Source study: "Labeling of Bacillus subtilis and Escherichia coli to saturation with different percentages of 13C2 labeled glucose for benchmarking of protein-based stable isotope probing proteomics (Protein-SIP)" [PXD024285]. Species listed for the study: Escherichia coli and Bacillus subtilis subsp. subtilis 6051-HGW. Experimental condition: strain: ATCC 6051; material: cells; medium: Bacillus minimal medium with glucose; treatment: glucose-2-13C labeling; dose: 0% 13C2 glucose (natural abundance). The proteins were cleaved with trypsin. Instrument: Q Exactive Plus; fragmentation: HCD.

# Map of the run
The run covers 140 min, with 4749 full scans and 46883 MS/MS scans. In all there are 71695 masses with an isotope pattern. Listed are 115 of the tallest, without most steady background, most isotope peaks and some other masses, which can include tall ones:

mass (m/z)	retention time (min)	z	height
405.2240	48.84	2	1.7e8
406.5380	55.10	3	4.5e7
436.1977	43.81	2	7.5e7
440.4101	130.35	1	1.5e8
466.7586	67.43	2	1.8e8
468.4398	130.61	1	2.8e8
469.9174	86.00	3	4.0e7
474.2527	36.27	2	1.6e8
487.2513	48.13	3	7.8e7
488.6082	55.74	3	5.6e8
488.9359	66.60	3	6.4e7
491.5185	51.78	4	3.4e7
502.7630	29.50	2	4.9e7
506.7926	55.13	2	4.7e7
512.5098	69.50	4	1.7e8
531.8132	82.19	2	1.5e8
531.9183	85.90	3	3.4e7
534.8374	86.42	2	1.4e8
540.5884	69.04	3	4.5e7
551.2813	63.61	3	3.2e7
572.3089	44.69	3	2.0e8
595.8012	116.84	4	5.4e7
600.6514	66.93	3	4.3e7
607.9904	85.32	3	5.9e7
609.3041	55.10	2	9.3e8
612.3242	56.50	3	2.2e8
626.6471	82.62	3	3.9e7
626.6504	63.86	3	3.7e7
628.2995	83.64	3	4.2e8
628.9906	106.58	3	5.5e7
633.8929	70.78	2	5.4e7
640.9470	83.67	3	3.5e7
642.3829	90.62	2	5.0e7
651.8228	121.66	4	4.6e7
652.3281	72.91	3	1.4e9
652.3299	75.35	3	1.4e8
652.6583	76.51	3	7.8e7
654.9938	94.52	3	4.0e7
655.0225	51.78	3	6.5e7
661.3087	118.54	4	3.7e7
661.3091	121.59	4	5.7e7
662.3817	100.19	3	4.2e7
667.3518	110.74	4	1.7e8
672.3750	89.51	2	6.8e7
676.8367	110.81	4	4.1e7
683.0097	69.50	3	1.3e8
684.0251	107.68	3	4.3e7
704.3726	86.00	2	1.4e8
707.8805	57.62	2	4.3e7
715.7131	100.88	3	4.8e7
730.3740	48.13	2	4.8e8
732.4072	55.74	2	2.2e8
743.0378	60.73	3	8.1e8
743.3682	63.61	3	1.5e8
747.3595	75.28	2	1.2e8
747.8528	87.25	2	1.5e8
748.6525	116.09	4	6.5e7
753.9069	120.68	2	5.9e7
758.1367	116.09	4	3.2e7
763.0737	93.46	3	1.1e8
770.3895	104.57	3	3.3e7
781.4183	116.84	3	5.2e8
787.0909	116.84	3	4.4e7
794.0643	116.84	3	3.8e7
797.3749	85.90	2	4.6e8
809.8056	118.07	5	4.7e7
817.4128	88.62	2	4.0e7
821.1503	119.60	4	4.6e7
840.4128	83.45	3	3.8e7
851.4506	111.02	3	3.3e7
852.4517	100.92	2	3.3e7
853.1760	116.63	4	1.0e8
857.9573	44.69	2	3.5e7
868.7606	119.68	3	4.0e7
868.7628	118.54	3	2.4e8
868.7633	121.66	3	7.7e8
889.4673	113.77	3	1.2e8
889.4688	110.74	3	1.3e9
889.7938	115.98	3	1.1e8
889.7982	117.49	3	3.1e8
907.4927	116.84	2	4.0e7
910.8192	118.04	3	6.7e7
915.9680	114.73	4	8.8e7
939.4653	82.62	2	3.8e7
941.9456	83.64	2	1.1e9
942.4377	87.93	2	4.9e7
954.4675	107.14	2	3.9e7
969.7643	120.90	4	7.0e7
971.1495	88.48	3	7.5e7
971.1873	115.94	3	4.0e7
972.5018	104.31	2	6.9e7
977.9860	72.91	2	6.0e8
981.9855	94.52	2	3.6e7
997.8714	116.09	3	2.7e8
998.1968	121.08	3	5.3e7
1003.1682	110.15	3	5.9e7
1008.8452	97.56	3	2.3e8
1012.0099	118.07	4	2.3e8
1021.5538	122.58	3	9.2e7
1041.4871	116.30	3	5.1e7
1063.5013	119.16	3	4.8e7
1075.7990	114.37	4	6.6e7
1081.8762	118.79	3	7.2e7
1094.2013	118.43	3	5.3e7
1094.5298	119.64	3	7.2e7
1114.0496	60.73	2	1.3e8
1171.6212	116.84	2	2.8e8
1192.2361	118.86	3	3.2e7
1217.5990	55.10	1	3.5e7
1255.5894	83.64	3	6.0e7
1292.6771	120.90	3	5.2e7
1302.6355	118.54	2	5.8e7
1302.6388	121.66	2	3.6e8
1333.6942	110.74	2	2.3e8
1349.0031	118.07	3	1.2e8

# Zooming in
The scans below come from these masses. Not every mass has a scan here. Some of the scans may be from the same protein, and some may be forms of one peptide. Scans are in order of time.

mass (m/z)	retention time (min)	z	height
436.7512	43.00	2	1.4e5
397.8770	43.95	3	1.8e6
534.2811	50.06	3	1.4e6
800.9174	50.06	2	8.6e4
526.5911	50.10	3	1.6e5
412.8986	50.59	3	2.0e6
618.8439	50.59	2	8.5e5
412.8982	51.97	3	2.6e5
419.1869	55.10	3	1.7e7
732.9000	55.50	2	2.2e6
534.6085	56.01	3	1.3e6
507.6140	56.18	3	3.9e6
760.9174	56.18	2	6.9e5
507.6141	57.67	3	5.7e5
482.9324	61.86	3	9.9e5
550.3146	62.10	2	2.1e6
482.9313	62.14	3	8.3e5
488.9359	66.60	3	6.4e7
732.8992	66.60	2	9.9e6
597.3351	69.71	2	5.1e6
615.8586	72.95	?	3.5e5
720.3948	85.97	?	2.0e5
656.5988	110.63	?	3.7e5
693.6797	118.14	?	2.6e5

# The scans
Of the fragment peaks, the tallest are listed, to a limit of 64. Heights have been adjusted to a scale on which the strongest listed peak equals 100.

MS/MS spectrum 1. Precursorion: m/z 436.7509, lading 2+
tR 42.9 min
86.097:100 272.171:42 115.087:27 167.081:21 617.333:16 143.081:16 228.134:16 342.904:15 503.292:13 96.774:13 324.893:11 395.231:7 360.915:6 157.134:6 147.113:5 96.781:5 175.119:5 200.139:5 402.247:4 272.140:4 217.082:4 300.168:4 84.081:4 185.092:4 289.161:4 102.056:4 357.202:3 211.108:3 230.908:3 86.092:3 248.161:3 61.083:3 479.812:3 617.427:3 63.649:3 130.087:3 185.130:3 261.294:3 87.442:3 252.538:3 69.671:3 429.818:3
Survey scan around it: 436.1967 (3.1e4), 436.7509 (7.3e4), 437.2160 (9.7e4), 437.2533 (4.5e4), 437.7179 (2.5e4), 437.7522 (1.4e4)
Ion assignments: {"86.097": "imm L/I", "115.087": "a2", "617.333": "y5", "143.081": "b2", "228.134": "int LN", "503.292": "y4", "157.134": "int AL-28", "175.119": "y1", "200.139": "int LN-28", "402.247": "y3", "300.168": "y5-18(2+)", "289.161": "y2", "357.202": "y6-17(2+)", "185.130": "int AL"}
Proposed sequence: AALNTLNR (confidence 0.99)
Source protein: Flagellin (hag, P02968)

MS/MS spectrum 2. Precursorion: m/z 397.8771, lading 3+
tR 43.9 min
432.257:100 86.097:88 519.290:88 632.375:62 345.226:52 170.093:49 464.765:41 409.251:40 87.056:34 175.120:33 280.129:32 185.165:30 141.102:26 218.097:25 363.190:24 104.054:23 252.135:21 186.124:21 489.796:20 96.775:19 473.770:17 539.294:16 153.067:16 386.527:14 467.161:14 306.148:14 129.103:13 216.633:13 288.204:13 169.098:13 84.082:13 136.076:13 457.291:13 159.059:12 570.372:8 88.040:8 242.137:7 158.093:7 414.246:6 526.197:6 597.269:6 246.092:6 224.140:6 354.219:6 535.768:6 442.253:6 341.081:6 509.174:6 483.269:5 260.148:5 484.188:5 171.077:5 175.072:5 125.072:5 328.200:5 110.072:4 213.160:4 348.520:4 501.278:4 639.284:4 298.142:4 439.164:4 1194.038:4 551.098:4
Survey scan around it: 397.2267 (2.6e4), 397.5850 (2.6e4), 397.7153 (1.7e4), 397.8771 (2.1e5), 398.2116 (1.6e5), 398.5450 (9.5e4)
Ion assignments: {"432.257": "y4", "86.097": "imm L/I", "519.290": "y5", "632.375": "y6", "345.226": "y3", "464.765": "y8-18(2+)", "409.251": "y7(2+)", "87.056": "a1", "175.120": "y1", "218.097": "a2", "104.054": "imm M", "473.770": "y8(2+)", "539.294": "y9(2+)", "216.633": "y4(2+)", "288.204": "y2", "158.093": "y1-17", "414.246": "y4-18", "246.092": "b2", "260.148": "y5(2+)", "175.072": "int SS", "328.200": "y3-17", "501.278": "y5-18"}
Proposed sequence: NMEK[Carbamidomethyl]LSSGLR (confidence 0.75)
Source protein: Flagellin (hag, P02968), if the peptide is right

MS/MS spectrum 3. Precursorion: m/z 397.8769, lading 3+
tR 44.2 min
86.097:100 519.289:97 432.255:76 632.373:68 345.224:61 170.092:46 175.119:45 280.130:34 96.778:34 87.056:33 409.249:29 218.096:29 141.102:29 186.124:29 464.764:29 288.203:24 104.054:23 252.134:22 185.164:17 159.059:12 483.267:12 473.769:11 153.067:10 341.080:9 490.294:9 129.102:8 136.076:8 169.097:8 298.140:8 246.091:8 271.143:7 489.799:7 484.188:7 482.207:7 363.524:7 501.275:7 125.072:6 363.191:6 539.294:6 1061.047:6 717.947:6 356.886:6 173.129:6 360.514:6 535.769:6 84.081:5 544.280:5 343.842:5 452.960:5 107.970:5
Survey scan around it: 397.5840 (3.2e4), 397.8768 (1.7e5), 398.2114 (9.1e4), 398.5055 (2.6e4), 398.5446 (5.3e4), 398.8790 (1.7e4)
Ion assignments: {"86.097": "imm L/I", "519.289": "y5", "432.255": "y4", "632.373": "y6", "345.224": "y3", "175.119": "y1", "87.056": "a1", "409.249": "y7(2+)", "218.096": "a2", "464.764": "y8-18(2+)", "288.203": "y2", "104.054": "imm M", "473.769": "y8(2+)", "246.091": "b2", "501.275": "y5-18", "539.294": "y9(2+)"}
Proposed sequence: NMEK[Carbamidomethyl]LSSGLR (confidence 0.75)
Source protein: Flagellin (hag, P02968), if the peptide is right

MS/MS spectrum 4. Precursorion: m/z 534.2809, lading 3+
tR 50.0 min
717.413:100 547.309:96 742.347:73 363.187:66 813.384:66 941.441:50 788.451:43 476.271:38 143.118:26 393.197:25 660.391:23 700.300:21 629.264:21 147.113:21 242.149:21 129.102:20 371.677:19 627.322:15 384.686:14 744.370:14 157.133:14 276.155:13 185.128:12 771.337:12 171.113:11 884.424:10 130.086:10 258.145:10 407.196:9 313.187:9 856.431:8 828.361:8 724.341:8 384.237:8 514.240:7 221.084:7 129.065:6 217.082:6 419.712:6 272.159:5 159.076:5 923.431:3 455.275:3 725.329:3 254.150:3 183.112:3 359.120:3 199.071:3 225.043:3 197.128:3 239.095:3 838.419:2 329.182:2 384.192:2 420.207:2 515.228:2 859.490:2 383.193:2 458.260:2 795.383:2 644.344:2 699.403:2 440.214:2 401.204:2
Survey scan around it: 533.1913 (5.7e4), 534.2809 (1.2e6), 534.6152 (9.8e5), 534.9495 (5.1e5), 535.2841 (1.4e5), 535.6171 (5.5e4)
Ion assignments: {"717.413": "y7", "547.309": "y5", "742.347": "b7", "363.187": "y3", "813.384": "b8", "941.441": "b10", "788.451": "y8", "476.271": "y4", "143.118": "int GL-28", "660.391": "y6", "147.113": "y1", "242.149": "int AGL", "129.102": "y1-18", "371.677": "b7(2+)", "627.322": "b6", "744.370": "y15(2+)", "157.133": "int LA-28", "276.155": "y2", "185.128": "int LA", "171.113": "int GL", "884.424": "b9", "130.086": "y1-17", "258.145": "y2-18", "407.196": "b8(2+)", "313.187": "int AAGL", "856.431": "a9", "724.341": "b7-18", "384.237": "b3", "129.065": "int AG", "217.082": "int SE", "272.159": "int AIS", "923.431": "b10-18", "455.275": "b4", "254.150": "int AIS-18", "359.120": "int AGDD", "199.071": "int SE-18", "859.490": "y9", "458.260": "y4-18", "699.403": "y7-18", "401.204": "int AISE"}
Proposed sequence: INRAGDDAAGLAISEK (confidence 0.99)
Source protein: Flagellin (hag, P02968)

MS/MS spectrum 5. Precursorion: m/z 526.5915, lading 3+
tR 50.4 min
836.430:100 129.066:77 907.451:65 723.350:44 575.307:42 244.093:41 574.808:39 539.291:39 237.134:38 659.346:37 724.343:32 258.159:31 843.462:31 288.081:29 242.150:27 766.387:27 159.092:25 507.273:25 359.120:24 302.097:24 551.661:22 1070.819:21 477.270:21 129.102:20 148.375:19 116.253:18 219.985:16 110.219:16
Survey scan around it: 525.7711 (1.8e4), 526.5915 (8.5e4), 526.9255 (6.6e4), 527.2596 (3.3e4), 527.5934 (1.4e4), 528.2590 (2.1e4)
Ion assignments: {"836.430": "y6", "129.066": "b2", "723.350": "y5", "575.307": "y10(2+) M+1", "244.093": "b3", "574.808": "y10(2+)", "539.291": "y9(2+)", "659.346": "y5-64", "288.081": "int GDD", "242.150": "int AGL", "507.273": "y3", "359.120": "b4", "302.097": "int DDA"}
Proposed sequence: AGDDAAGLAISEK[Carbamidomethyl]M[Oxidation]R (confidence 0.70)
Source protein: Flagellin (hag, P02968), if the peptide is right

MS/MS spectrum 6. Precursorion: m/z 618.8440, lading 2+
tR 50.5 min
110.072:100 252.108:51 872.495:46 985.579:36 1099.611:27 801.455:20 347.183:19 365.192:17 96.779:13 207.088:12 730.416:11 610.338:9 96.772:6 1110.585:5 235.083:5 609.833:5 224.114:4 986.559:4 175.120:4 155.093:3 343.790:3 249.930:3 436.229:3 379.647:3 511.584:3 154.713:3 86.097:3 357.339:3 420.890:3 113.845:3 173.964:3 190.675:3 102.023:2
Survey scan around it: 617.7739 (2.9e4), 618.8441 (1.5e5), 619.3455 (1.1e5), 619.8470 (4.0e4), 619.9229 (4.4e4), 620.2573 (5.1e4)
Ion assignments: {"110.072": "imm H", "252.108": "b2", "872.495": "y8", "985.579": "y9", "1099.611": "y10", "801.455": "y7", "347.183": "b3-18", "365.192": "b3", "730.416": "y6", "610.338": "parent-17(2+)", "235.083": "b2-17", "609.833": "parent-18(2+)", "224.114": "a2", "175.120": "y1", "436.229": "b4", "86.097": "imm L/I"}
Proposed sequence: HNIAALNTLNR (confidence 0.99)
Source protein: Flagellin (hag, P02968)

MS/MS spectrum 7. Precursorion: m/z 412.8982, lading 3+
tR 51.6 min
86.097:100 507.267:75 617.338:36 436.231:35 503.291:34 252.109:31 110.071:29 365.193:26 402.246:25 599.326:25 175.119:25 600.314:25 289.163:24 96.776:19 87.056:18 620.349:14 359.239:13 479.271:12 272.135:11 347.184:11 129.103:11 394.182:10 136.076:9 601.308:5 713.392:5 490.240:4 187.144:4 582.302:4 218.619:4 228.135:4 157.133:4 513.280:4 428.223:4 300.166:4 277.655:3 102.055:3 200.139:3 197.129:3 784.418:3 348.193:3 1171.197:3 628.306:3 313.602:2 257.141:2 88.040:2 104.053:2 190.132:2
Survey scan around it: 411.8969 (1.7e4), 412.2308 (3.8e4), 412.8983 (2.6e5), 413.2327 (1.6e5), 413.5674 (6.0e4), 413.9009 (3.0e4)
The same neutral mass as scan 6, at another charge. The peaks in common include scan 6's b2, b3, b4 and y1.
Ion assignments: {"86.097": "imm L/I", "507.267": "b5", "617.338": "y5", "436.231": "b4", "503.291": "y4", "252.109": "b2", "110.071": "imm H", "365.193": "b3", "402.246": "y3", "599.326": "y5-18", "175.119": "y1", "600.314": "y5-17", "289.163": "y2", "87.056": "imm N", "620.349": "b6", "479.271": "a5", "272.135": "y2-17", "347.184": "b3-18", "713.392": "y6-17", "490.240": "b5-17", "218.619": "b4(2+)", "228.135": "int NI", "300.166": "y5-18(2+)", "200.139": "int NI-28"}
Proposed sequence: HNIAALNTLNR (confidence 0.99)
Source protein: Flagellin (hag, P02968)

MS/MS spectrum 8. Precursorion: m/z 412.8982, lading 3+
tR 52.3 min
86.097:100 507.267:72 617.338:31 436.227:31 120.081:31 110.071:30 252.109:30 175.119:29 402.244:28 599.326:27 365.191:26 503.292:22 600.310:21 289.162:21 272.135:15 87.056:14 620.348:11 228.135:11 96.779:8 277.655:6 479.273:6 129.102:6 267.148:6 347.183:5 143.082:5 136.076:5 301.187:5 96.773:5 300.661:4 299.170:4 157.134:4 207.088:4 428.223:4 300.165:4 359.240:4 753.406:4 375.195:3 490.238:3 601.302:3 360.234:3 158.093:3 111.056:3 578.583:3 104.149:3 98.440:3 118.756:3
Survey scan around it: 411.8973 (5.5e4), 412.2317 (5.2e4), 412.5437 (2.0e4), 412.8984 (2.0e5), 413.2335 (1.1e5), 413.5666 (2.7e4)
Same precursor as scan 7. The peaks in common include that scan's b4, b5, b6, y1, y2, y3, y4 and y5.
Ion assignments: {"86.097": "imm L/I", "507.267": "b5", "617.338": "y5", "436.227": "b4", "110.071": "imm H", "252.109": "b2", "175.119": "y1", "402.244": "y3", "599.326": "y5-18", "365.191": "b3", "503.292": "y4", "600.310": "y5-17", "289.162": "y2", "272.135": "y2-17", "87.056": "imm N", "620.348": "b6", "228.135": "int NI", "479.273": "a5", "347.183": "b3-18", "143.082": "int AA", "300.661": "y5-17(2+)", "299.170": "int NIA", "300.165": "y5-18(2+)", "490.238": "b5-17", "158.093": "y1-17"}
Proposed sequence: HNIAALNTLNR (confidence 0.99)
Source protein: Flagellin (hag, P02968)

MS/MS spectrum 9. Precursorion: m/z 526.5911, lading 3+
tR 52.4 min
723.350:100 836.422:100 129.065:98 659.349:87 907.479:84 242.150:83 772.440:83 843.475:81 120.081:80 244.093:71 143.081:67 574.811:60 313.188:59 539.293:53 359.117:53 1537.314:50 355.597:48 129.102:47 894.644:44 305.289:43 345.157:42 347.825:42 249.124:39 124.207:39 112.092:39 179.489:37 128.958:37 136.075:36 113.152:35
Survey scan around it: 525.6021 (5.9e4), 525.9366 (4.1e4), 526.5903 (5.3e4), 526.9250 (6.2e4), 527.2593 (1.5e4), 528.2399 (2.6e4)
Ion assignments: {"723.350": "y5", "836.422": "y6", "129.065": "b2", "659.349": "y5-64", "907.479": "y7", "242.150": "int AGL", "843.475": "y7-64", "244.093": "b3", "574.811": "y10(2+)", "313.188": "int AAGL", "539.293": "y9(2+)", "359.117": "b4"}
Proposed sequence: AGDDAAGLAISEK[Carbamidomethyl]M[Oxidation]R (confidence 0.70)
Source protein: Flagellin (hag, P02968), if the peptide is right

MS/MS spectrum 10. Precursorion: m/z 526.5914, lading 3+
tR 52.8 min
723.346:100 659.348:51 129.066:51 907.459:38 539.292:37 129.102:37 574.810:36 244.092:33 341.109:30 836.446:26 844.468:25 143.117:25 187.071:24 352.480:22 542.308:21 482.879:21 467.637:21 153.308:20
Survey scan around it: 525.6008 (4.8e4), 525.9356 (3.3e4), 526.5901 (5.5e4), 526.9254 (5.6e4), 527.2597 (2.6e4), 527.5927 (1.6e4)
Ion assignments: {"723.346": "y5", "659.348": "y5-64", "129.066": "b2", "907.459": "y7", "539.292": "y9(2+)", "574.810": "y10(2+)", "244.092": "b3", "341.109": "b4-18", "836.446": "y6", "187.071": "int DA"}
Proposed sequence: AGDDAAGLAISEK[Carbamidomethyl]M[Oxidation]R (confidence 0.70)
Source protein: Flagellin (hag, P02968), if the peptide is right

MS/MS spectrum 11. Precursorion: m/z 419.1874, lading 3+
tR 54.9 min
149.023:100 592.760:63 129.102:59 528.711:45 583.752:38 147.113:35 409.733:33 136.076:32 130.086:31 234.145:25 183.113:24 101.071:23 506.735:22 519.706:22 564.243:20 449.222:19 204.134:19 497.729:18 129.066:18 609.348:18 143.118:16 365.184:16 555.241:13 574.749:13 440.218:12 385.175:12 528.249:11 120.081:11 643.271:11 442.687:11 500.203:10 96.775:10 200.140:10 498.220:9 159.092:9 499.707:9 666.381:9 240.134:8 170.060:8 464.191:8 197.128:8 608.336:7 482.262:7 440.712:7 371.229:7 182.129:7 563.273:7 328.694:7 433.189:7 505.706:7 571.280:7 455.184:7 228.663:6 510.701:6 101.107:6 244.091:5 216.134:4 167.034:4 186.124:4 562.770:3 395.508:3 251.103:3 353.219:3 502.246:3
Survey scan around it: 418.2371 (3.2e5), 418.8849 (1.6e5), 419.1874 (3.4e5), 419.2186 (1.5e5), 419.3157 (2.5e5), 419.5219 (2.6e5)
Ion assignments: no assignments
Proposed sequence: unidentified

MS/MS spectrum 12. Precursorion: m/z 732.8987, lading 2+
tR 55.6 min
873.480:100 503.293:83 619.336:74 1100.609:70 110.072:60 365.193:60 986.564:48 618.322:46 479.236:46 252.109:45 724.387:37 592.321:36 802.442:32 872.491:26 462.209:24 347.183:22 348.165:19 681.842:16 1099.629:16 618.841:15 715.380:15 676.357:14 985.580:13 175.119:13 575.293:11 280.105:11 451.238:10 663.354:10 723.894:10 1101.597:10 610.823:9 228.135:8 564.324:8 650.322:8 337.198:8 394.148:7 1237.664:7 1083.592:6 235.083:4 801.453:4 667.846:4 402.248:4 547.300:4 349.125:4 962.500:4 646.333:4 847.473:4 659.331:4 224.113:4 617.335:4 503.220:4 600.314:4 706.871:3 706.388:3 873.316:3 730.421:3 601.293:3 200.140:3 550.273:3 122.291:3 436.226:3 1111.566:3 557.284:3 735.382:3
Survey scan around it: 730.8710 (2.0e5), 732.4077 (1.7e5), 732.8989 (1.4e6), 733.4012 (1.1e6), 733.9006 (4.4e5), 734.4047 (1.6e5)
Compared with scan 7, the neutral mass is about 228.11 Da heavier. Recurring here: that scan's y1, y3 and y4.
Ion assignments: {"873.480": "y8", "503.293": "y4", "619.336": "y11(2+)", "1100.609": "y10", "110.072": "imm H", "365.193": "b3", "986.564": "y9", "618.322": "y5", "479.236": "b4", "252.109": "int NH", "724.387": "parent-17(2+)", "592.321": "b5", "802.442": "y7", "462.209": "b4-17", "347.183": "b3-18", "348.165": "b3-17", "676.357": "y12(2+)", "175.119": "y1", "575.293": "b5-17", "451.238": "a4", "663.354": "b6", "723.894": "parent-18(2+)", "610.823": "y11-17(2+)", "228.135": "b2", "564.324": "a5", "337.198": "a3", "1237.664": "y11", "1083.592": "y10-17", "667.846": "y12-17(2+)", "402.248": "y3", "962.500": "b9", "646.333": "b6-17", "847.473": "b8", "224.113": "int NH-28", "600.314": "y5-18", "601.293": "y5-17", "200.140": "a2"}
Proposed sequence: INHNIAALN[Deamidated]TLNR (confidence 0.98)
Source protein: Flagellin (hag, P02968)

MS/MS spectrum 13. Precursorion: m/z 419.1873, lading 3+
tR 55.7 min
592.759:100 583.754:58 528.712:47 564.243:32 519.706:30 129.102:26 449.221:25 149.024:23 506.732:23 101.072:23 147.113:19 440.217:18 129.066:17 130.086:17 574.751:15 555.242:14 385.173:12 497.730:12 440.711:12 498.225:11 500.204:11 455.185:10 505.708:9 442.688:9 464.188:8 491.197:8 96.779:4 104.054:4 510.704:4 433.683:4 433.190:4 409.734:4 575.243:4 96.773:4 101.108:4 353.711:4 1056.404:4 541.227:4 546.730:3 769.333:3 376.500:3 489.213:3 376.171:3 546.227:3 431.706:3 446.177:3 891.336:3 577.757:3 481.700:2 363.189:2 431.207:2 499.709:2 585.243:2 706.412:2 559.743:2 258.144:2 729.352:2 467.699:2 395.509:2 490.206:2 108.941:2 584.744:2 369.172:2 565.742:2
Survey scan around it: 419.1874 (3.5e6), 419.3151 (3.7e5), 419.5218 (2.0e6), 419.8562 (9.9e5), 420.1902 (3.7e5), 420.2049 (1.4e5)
Ion assignments: no assignments
Proposed sequence: not identified

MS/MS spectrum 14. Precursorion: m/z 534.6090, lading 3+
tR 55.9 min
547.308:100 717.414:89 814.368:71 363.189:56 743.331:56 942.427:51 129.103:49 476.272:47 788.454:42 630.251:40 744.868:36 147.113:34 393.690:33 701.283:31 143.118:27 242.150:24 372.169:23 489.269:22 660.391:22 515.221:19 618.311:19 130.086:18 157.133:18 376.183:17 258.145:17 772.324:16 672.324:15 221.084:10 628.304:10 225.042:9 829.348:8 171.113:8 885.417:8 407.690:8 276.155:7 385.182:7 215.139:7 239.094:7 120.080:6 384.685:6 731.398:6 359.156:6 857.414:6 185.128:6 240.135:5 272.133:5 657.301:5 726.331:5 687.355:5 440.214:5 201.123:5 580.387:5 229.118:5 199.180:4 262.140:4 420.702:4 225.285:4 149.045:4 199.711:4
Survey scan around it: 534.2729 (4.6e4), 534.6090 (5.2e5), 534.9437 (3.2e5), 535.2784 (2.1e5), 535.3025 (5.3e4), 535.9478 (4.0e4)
Relative to scan 4, this peptide measures about 0.98 Da heavier. Shared peaks include scan 4's y1, y2, y3, y4, y5, y6, y7 and y8. Moved by the same mass, divided by the ion's charge: that scan's b6 to 628.304, b7 to 743.331, b7(2+) to 372.169, b8 to 814.368, b8(2+) to 407.690.
Ion assignments: {"547.308": "y5", "717.414": "y7", "814.368": "b8", "363.189": "y3", "743.331": "b7", "942.427": "b10", "129.103": "y1-18", "476.272": "y4", "788.454": "y8", "744.868": "y15(2+)", "147.113": "y1", "143.118": "int GL-28", "242.150": "int AGL", "372.169": "b7(2+)", "660.391": "y6", "130.086": "y1-17", "157.133": "int LA-28", "258.145": "y2-18", "628.304": "b6", "171.113": "int GL", "407.690": "b8(2+)", "276.155": "y2", "185.128": "int LA", "687.355": "y14(2+)", "201.123": "a2", "229.118": "b2"}
Proposed sequence: IN[Deamidated]RAGDDAAGLAISEK (confidence 0.98)
Source protein: Flagellin (hag, P02968)

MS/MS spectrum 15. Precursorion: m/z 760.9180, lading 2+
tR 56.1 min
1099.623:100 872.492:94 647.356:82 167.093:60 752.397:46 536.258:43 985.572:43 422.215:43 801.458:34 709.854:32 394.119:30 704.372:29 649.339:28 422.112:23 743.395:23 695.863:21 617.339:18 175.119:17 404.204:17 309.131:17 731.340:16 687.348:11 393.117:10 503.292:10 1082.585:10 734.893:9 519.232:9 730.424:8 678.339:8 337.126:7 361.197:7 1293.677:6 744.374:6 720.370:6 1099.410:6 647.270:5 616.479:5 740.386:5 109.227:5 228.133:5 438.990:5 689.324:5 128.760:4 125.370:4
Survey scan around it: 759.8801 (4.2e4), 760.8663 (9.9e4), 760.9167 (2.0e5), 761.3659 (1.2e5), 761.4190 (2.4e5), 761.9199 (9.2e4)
Relative to scan 12, this peptide measures about 56.04 Da heavier. Recurring here: scan 12's b2, y1 and y4. Shifted by that mass, divided by the ion's charge: scan 12's y11(2+) to 647.356, y12(2+) to 704.372.
Ion assignments: {"1099.623": "y10", "872.492": "y8", "647.356": "y11(2+)", "752.397": "parent-17(2+)", "536.258": "b4", "985.572": "y9", "422.215": "b3", "801.458": "y7", "704.372": "y12(2+)", "649.339": "b5", "695.863": "y12-17(2+)", "617.339": "y5", "175.119": "y1", "404.204": "b3-18", "309.131": "int NH[Carbamidomethyl]", "503.292": "y4", "1082.585": "y10-17", "519.232": "b4-17", "730.424": "y6", "720.370": "b6", "228.133": "b2"}
Proposed sequence: INH[Carbamidomethyl]NIAALNTLNR (confidence 0.90)
Source protein: Flagellin (hag, P02968)

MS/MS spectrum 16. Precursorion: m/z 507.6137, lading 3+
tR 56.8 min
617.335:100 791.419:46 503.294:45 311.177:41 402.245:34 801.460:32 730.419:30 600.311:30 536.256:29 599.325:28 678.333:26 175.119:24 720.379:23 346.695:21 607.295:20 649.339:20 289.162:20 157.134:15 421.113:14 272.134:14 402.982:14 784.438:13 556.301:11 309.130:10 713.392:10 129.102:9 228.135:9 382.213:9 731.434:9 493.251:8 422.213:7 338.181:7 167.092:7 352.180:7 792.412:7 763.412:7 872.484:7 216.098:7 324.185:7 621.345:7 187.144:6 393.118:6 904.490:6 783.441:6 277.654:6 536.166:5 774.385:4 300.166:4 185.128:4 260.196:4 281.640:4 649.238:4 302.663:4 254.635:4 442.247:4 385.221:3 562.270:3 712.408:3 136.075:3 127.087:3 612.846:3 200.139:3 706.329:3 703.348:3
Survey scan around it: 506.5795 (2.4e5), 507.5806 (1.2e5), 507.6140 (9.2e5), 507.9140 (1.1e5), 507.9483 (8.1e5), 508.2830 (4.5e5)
Same neutral mass as scan 15, at another charge. The peaks in common include scan 15's b5, b6, y1, y4, y5, y6, y7 and y8.
Ion assignments: {"617.335": "y5", "791.419": "b7", "503.294": "y4", "402.245": "y3", "801.460": "y7", "730.419": "y6", "600.311": "y5-17", "536.256": "b4", "599.325": "y5-18", "175.119": "y1", "720.379": "b6", "649.339": "b5", "289.162": "y2", "157.134": "int IA-28", "272.134": "y2-17", "784.438": "y7-17", "309.130": "int NH[Carbamidomethyl]", "713.392": "y6-17", "228.135": "b2", "493.251": "int H[Carbamidomethyl]NIA", "422.213": "b3", "352.180": "b6-17(2+)", "872.484": "y8", "216.098": "int NT", "621.345": "a5", "904.490": "b8", "783.441": "y7-18", "774.385": "b7-17", "300.166": "y5-18(2+)", "185.128": "int IA", "385.221": "y3-17", "712.408": "y6-18", "200.139": "a2", "703.348": "b6-17"}
Proposed sequence: INH[Carbamidomethyl]NIAALNTLNR (confidence 0.90)
Source protein: Flagellin (hag, P02968)

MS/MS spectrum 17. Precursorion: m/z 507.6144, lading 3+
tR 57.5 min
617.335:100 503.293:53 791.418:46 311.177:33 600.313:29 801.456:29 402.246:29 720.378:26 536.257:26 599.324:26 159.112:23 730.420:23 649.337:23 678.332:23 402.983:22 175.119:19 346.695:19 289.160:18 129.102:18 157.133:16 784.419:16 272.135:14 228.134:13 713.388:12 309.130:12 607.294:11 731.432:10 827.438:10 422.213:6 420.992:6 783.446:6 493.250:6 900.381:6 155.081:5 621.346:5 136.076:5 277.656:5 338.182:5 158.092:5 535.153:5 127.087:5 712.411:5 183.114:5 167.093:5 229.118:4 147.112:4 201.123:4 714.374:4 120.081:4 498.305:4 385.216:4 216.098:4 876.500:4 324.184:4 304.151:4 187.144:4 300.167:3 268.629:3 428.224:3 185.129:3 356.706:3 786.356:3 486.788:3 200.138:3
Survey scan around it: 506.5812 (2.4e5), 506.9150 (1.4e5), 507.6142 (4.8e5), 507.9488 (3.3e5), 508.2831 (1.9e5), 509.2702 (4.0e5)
The same neutral mass as scan 15, in a different charge state. The peaks in common include that scan's b4, b5, b6, y1, y4, y5, y6 and y7.
Ion assignments: {"617.335": "y5", "503.293": "y4", "791.418": "b7", "600.313": "y5-17", "801.456": "y7", "402.246": "y3", "720.378": "b6", "536.257": "b4", "599.324": "y5-18", "730.420": "y6", "649.337": "b5", "175.119": "y1", "289.160": "y2", "157.133": "int IA-28", "272.135": "y2-17", "228.134": "b2", "713.388": "y6-17", "309.130": "int NH[Carbamidomethyl]", "422.213": "b3", "783.446": "y7-18", "493.250": "int H[Carbamidomethyl]NIA", "621.346": "a5", "158.092": "y1-17", "712.411": "y6-18", "385.216": "y3-17", "216.098": "int NT", "300.167": "y5-18(2+)", "268.629": "b4(2+)", "185.129": "int IA", "356.706": "y6-18(2+)", "200.138": "a2"}
Proposed sequence: INH[Carbamidomethyl]NIAALNTLNR (confidence 0.90)
Source protein: Flagellin (hag, P02968)

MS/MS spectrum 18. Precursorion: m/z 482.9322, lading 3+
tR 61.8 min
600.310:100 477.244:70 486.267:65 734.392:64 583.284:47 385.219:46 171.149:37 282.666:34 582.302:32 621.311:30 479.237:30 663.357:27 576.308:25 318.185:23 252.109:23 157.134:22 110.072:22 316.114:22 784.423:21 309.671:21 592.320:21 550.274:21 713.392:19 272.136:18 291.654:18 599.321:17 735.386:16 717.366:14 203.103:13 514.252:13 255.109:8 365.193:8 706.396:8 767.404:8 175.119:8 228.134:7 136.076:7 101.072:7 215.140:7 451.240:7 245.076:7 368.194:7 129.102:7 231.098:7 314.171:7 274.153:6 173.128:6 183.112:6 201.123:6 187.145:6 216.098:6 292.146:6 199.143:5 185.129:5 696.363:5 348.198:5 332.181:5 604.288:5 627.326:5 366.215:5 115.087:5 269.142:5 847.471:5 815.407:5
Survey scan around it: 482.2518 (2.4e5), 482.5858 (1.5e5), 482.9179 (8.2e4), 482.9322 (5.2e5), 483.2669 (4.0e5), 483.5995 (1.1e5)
Against scan 12, this peptide measures about 18.01 Da lighter. The peaks in common include that scan's b2, b3, b4, b5, b6, b8 and y1. Moved by the same mass: that scan's y5 to 600.310, y7 to 784.423.
Ion assignments: {"600.310": "y5", "486.267": "y4", "734.392": "b7", "583.284": "y5-17", "385.219": "y3", "582.302": "y5-18", "479.237": "b4", "663.357": "b6", "252.109": "int NH", "157.134": "int IA-28", "110.072": "imm H", "784.423": "y7", "592.320": "b5", "713.392": "y6", "272.136": "y2", "291.654": "y5-18(2+)", "717.366": "b7-17", "255.109": "y2-17", "365.193": "b3", "706.396": "a7", "767.404": "y7-17", "175.119": "y1", "228.134": "b2", "215.140": "int TL", "451.240": "a4", "368.194": "y3-17", "187.145": "int TL-28", "216.098": "int NT", "292.146": "y5-17(2+)", "185.129": "int IA", "696.363": "y6-17", "348.198": "y6-18(2+)", "332.181": "b6(2+)", "847.471": "b8"}
Proposed sequence: INHNIAALNTLN[Ammonia-loss]R (confidence 0.75)
Source protein: Flagellin (hag, P02968), if the peptide is right

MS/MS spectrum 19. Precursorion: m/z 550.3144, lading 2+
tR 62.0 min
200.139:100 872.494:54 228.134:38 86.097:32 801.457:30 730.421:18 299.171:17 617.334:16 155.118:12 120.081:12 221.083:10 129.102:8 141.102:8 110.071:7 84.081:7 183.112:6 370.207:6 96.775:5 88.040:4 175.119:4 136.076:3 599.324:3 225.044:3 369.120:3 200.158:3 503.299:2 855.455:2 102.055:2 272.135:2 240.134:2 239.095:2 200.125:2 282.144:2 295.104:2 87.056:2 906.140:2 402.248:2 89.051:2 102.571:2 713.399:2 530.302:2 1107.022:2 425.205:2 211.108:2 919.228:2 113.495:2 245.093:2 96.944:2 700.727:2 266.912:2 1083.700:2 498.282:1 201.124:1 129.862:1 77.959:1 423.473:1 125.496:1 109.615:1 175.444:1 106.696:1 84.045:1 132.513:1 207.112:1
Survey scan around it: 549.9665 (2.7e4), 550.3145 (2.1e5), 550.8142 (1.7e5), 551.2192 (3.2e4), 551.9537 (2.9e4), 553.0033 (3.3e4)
Compared with scan 7, this peptide measures about 137.06 Da lighter. Shared peaks include that scan's y1, y3 and y5. Moved by the same mass: scan 7's b3 to 228.134 (b2 here), b4 to 299.171 (b3 here), b5 to 370.207 (b4 here).
Ion assignments: {"200.139": "a2", "872.494": "y8", "228.134": "b2", "86.097": "imm L/I", "801.457": "y7", "730.421": "y6", "299.171": "b3", "617.334": "y5", "370.207": "b4", "175.119": "y1", "599.324": "y5-18", "272.135": "y2-17", "282.144": "b3-17", "87.056": "a1", "402.248": "y3", "713.399": "y6-17", "211.108": "b2-17"}
Proposed sequence: NIAALNTLNR (confidence 0.99)
Source protein: Flagellin (hag, P02968)

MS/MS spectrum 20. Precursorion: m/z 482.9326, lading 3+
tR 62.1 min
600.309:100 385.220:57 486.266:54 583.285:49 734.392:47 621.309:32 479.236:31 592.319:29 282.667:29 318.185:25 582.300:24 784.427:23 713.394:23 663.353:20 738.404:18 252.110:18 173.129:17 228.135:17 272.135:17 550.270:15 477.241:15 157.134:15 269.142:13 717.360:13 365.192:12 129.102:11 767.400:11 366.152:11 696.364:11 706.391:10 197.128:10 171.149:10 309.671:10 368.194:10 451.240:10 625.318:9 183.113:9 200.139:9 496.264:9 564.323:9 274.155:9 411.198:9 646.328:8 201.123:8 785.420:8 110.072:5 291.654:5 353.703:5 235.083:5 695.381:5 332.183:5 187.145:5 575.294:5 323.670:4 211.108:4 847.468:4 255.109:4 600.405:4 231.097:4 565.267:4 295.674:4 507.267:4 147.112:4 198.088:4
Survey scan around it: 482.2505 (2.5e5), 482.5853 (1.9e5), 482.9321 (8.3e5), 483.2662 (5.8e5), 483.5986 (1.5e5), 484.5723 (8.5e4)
Compared with scan 12, the neutral mass is about 18.01 Da lighter. Recurring here: that scan's b2, b3, b4, b5, b6 and b8. Moved by the same mass: scan 12's y5 to 600.309, y7 to 784.427.
Ion assignments: {"600.309": "y5", "385.220": "y3", "486.266": "y4", "583.285": "y5-17", "734.392": "b7", "479.236": "b4", "592.319": "b5", "582.300": "y5-18", "784.427": "y7", "713.394": "y6", "663.353": "b6", "252.110": "int NH", "228.135": "b2", "272.135": "y2", "717.360": "b7-17", "365.192": "b3", "767.400": "y7-17", "366.152": "int NHN", "696.364": "y6-17", "368.194": "y3-17", "451.240": "a4", "200.139": "a2", "564.323": "a5", "646.328": "b6-17", "110.072": "imm H", "291.654": "y5-18(2+)", "695.381": "y6-18", "332.183": "b6(2+)", "575.294": "b5-17", "323.670": "b6-17(2+)", "211.108": "b2-17", "847.468": "b8", "255.109": "y2-17"}
Proposed sequence: INHNIAALNTLN[Ammonia-loss]R (confidence 0.75)
Source protein: Flagellin (hag, P02968), if the peptide is right

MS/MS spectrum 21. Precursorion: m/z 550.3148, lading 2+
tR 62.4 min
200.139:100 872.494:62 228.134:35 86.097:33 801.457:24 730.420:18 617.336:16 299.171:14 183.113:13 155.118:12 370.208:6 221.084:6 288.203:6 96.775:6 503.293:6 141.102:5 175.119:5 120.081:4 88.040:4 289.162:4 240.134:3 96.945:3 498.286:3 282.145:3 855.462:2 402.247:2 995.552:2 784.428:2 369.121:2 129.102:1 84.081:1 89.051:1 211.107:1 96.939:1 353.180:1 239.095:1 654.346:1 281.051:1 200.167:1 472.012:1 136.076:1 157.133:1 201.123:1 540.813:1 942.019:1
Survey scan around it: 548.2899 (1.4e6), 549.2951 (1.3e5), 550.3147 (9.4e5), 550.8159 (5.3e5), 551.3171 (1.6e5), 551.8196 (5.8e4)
The same precursor as scan 19 and at about the same time. Shared peaks include scan 19's b3, b4, y1, y3, y5, y6, y7 and y8.
Ion assignments: {"200.139": "a2", "872.494": "y8", "228.134": "b2", "86.097": "imm L/I", "801.457": "y7", "730.420": "y6", "617.336": "y5", "299.171": "b3", "370.208": "b4", "503.293": "y4", "175.119": "y1", "289.162": "y2", "282.145": "b3-17", "855.462": "y8-17", "402.247": "y3", "784.428": "y7-17", "211.107": "b2-17", "353.180": "b4-17"}
Proposed sequence: NIAALNTLNR (confidence 0.99)
Source protein: Flagellin (hag, P02968)

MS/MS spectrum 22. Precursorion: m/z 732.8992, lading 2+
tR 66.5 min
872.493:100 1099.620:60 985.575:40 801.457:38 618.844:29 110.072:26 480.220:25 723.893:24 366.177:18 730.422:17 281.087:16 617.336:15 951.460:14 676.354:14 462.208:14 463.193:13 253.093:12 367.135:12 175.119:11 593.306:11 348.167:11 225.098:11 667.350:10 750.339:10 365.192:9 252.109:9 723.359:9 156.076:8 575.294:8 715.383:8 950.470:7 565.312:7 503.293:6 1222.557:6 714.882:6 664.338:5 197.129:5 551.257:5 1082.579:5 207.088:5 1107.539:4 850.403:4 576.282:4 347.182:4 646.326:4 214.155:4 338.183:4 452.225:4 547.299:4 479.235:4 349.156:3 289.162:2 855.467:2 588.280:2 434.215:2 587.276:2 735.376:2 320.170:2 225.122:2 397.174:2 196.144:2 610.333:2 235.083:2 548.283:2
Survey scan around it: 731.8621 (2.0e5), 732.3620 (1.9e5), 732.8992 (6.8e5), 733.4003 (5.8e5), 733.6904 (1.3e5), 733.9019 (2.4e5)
Same precursor as scan 12, but 11 min later. A modification may sit on another residue here, which would move the fragments between the two sites. The peaks in common include scan 12's y1, y4 and y12(2+).
Ion assignments: {"872.493": "y8", "1099.620": "y10", "985.575": "y9", "801.457": "y7", "618.844": "y11(2+)", "110.072": "imm H", "480.220": "b4", "723.893": "parent-18(2+)", "366.177": "b3", "730.422": "y6", "617.336": "y5", "676.354": "y12(2+)", "462.208": "b4-18", "463.193": "b4-17", "253.093": "int N[Deamidated]H", "367.135": "int N[Deamidated]HN", "175.119": "y1", "593.306": "b5", "348.167": "b3-18", "225.098": "int N[Deamidated]H-28", "667.350": "y12-18(2+)", "365.192": "int HNI", "252.109": "int HN", "575.294": "b5-18", "565.312": "a5", "503.293": "y4", "664.338": "b6", "576.282": "b5-17", "646.326": "b6-18", "338.183": "a3", "452.225": "a4", "289.162": "y2", "855.467": "y8-17", "735.376": "b7", "610.333": "y11-17(2+)"}
Proposed sequence: IN[Deamidated]HNIAALNTLNR (confidence 0.99)
Source protein: Flagellin (hag, P02968)

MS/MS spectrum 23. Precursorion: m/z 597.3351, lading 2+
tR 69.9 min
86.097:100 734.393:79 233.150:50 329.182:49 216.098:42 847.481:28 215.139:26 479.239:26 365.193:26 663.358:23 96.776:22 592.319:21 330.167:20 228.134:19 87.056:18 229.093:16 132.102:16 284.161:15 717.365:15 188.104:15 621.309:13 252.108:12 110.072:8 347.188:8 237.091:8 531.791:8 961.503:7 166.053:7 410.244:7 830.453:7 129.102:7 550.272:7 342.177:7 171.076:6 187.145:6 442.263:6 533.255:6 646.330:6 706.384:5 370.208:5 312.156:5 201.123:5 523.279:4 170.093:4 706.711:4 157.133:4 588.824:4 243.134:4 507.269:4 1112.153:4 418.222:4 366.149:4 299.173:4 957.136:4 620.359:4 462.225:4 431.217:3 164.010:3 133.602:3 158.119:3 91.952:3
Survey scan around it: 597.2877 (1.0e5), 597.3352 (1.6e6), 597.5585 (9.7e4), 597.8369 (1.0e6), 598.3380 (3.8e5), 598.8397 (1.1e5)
Relative to scan 12, this peptide measures about 271.13 Da lighter. Recurring here: scan 12's b2, b3, b4, b5, b6 and b8. Shifted by that mass: scan 12's y5 to 347.188 (y3 here).
Ion assignments: {"86.097": "imm L/I", "734.393": "b7", "233.150": "y2", "329.182": "y3-18", "216.098": "int NT", "847.481": "b8", "215.139": "y2-18", "479.239": "b4", "365.193": "b3", "663.358": "b6", "592.319": "b5", "330.167": "y3-17", "228.134": "b2", "87.056": "imm N", "132.102": "y1", "717.365": "b7-17", "188.104": "int NT-28", "252.108": "int NH", "110.072": "imm H", "347.188": "y3", "531.791": "b10(2+)", "830.453": "b8-17", "442.263": "y4-18", "646.330": "b6-17", "370.208": "int NIAA", "523.279": "b10-17(2+)", "588.824": "parent-17(2+)", "366.149": "int NHN", "299.173": "int NIA"}
Proposed sequence: INHNIAALNTL (confidence 0.99)
Source protein: Flagellin (hag, P02968)

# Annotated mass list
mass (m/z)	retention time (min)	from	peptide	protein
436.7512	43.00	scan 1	AALNTLNR	hag
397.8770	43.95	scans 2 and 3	NMEK[Carbamidomethyl]LSSGLR (uncertain)	hag, if the peptide is right
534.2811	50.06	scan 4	INRAGDDAAGLAISEK	hag
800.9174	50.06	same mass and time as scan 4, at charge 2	INRAGDDAAGLAISEK	hag
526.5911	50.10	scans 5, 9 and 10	AGDDAAGLAISEK[Carbamidomethyl]M[Oxidation]R (uncertain)	hag, if the peptide is right
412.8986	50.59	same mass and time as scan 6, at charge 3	HNIAALNTLNR	hag
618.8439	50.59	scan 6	HNIAALNTLNR	hag
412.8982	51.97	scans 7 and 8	HNIAALNTLNR	hag
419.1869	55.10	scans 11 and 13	unlabelled	-
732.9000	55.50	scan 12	INHNIAALN[Deamidated]TLNR	hag
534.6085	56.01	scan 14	IN[Deamidated]RAGDDAAGLAISEK	hag
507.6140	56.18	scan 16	INH[Carbamidomethyl]NIAALNTLNR	hag
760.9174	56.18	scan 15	INH[Carbamidomethyl]NIAALNTLNR	hag
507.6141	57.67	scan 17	INH[Carbamidomethyl]NIAALNTLNR	hag
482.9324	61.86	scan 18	INHNIAALNTLN[Ammonia-loss]R (uncertain)	hag, if the peptide is right
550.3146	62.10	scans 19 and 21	NIAALNTLNR	hag
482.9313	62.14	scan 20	INHNIAALNTLN[Ammonia-loss]R (uncertain)	hag, if the peptide is right
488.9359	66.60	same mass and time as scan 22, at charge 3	IN[Deamidated]HNIAALNTLNR	hag
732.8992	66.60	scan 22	IN[Deamidated]HNIAALNTLNR	hag
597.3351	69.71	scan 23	INHNIAALNTL	hag
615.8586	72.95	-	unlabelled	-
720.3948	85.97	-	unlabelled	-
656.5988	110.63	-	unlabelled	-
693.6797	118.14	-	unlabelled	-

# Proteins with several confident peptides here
- Scans 1, 4, 6, 7, 8, 12, 14, 15, 16, 17, 19, 21, 22 and 23: 6 peptides of Flagellin (hag, P02968). These scans cover residues 3-15 and 36-51 of its 304 residues. Scans 2, 3, 5, 9, 10, 18 and 20 may belong here too.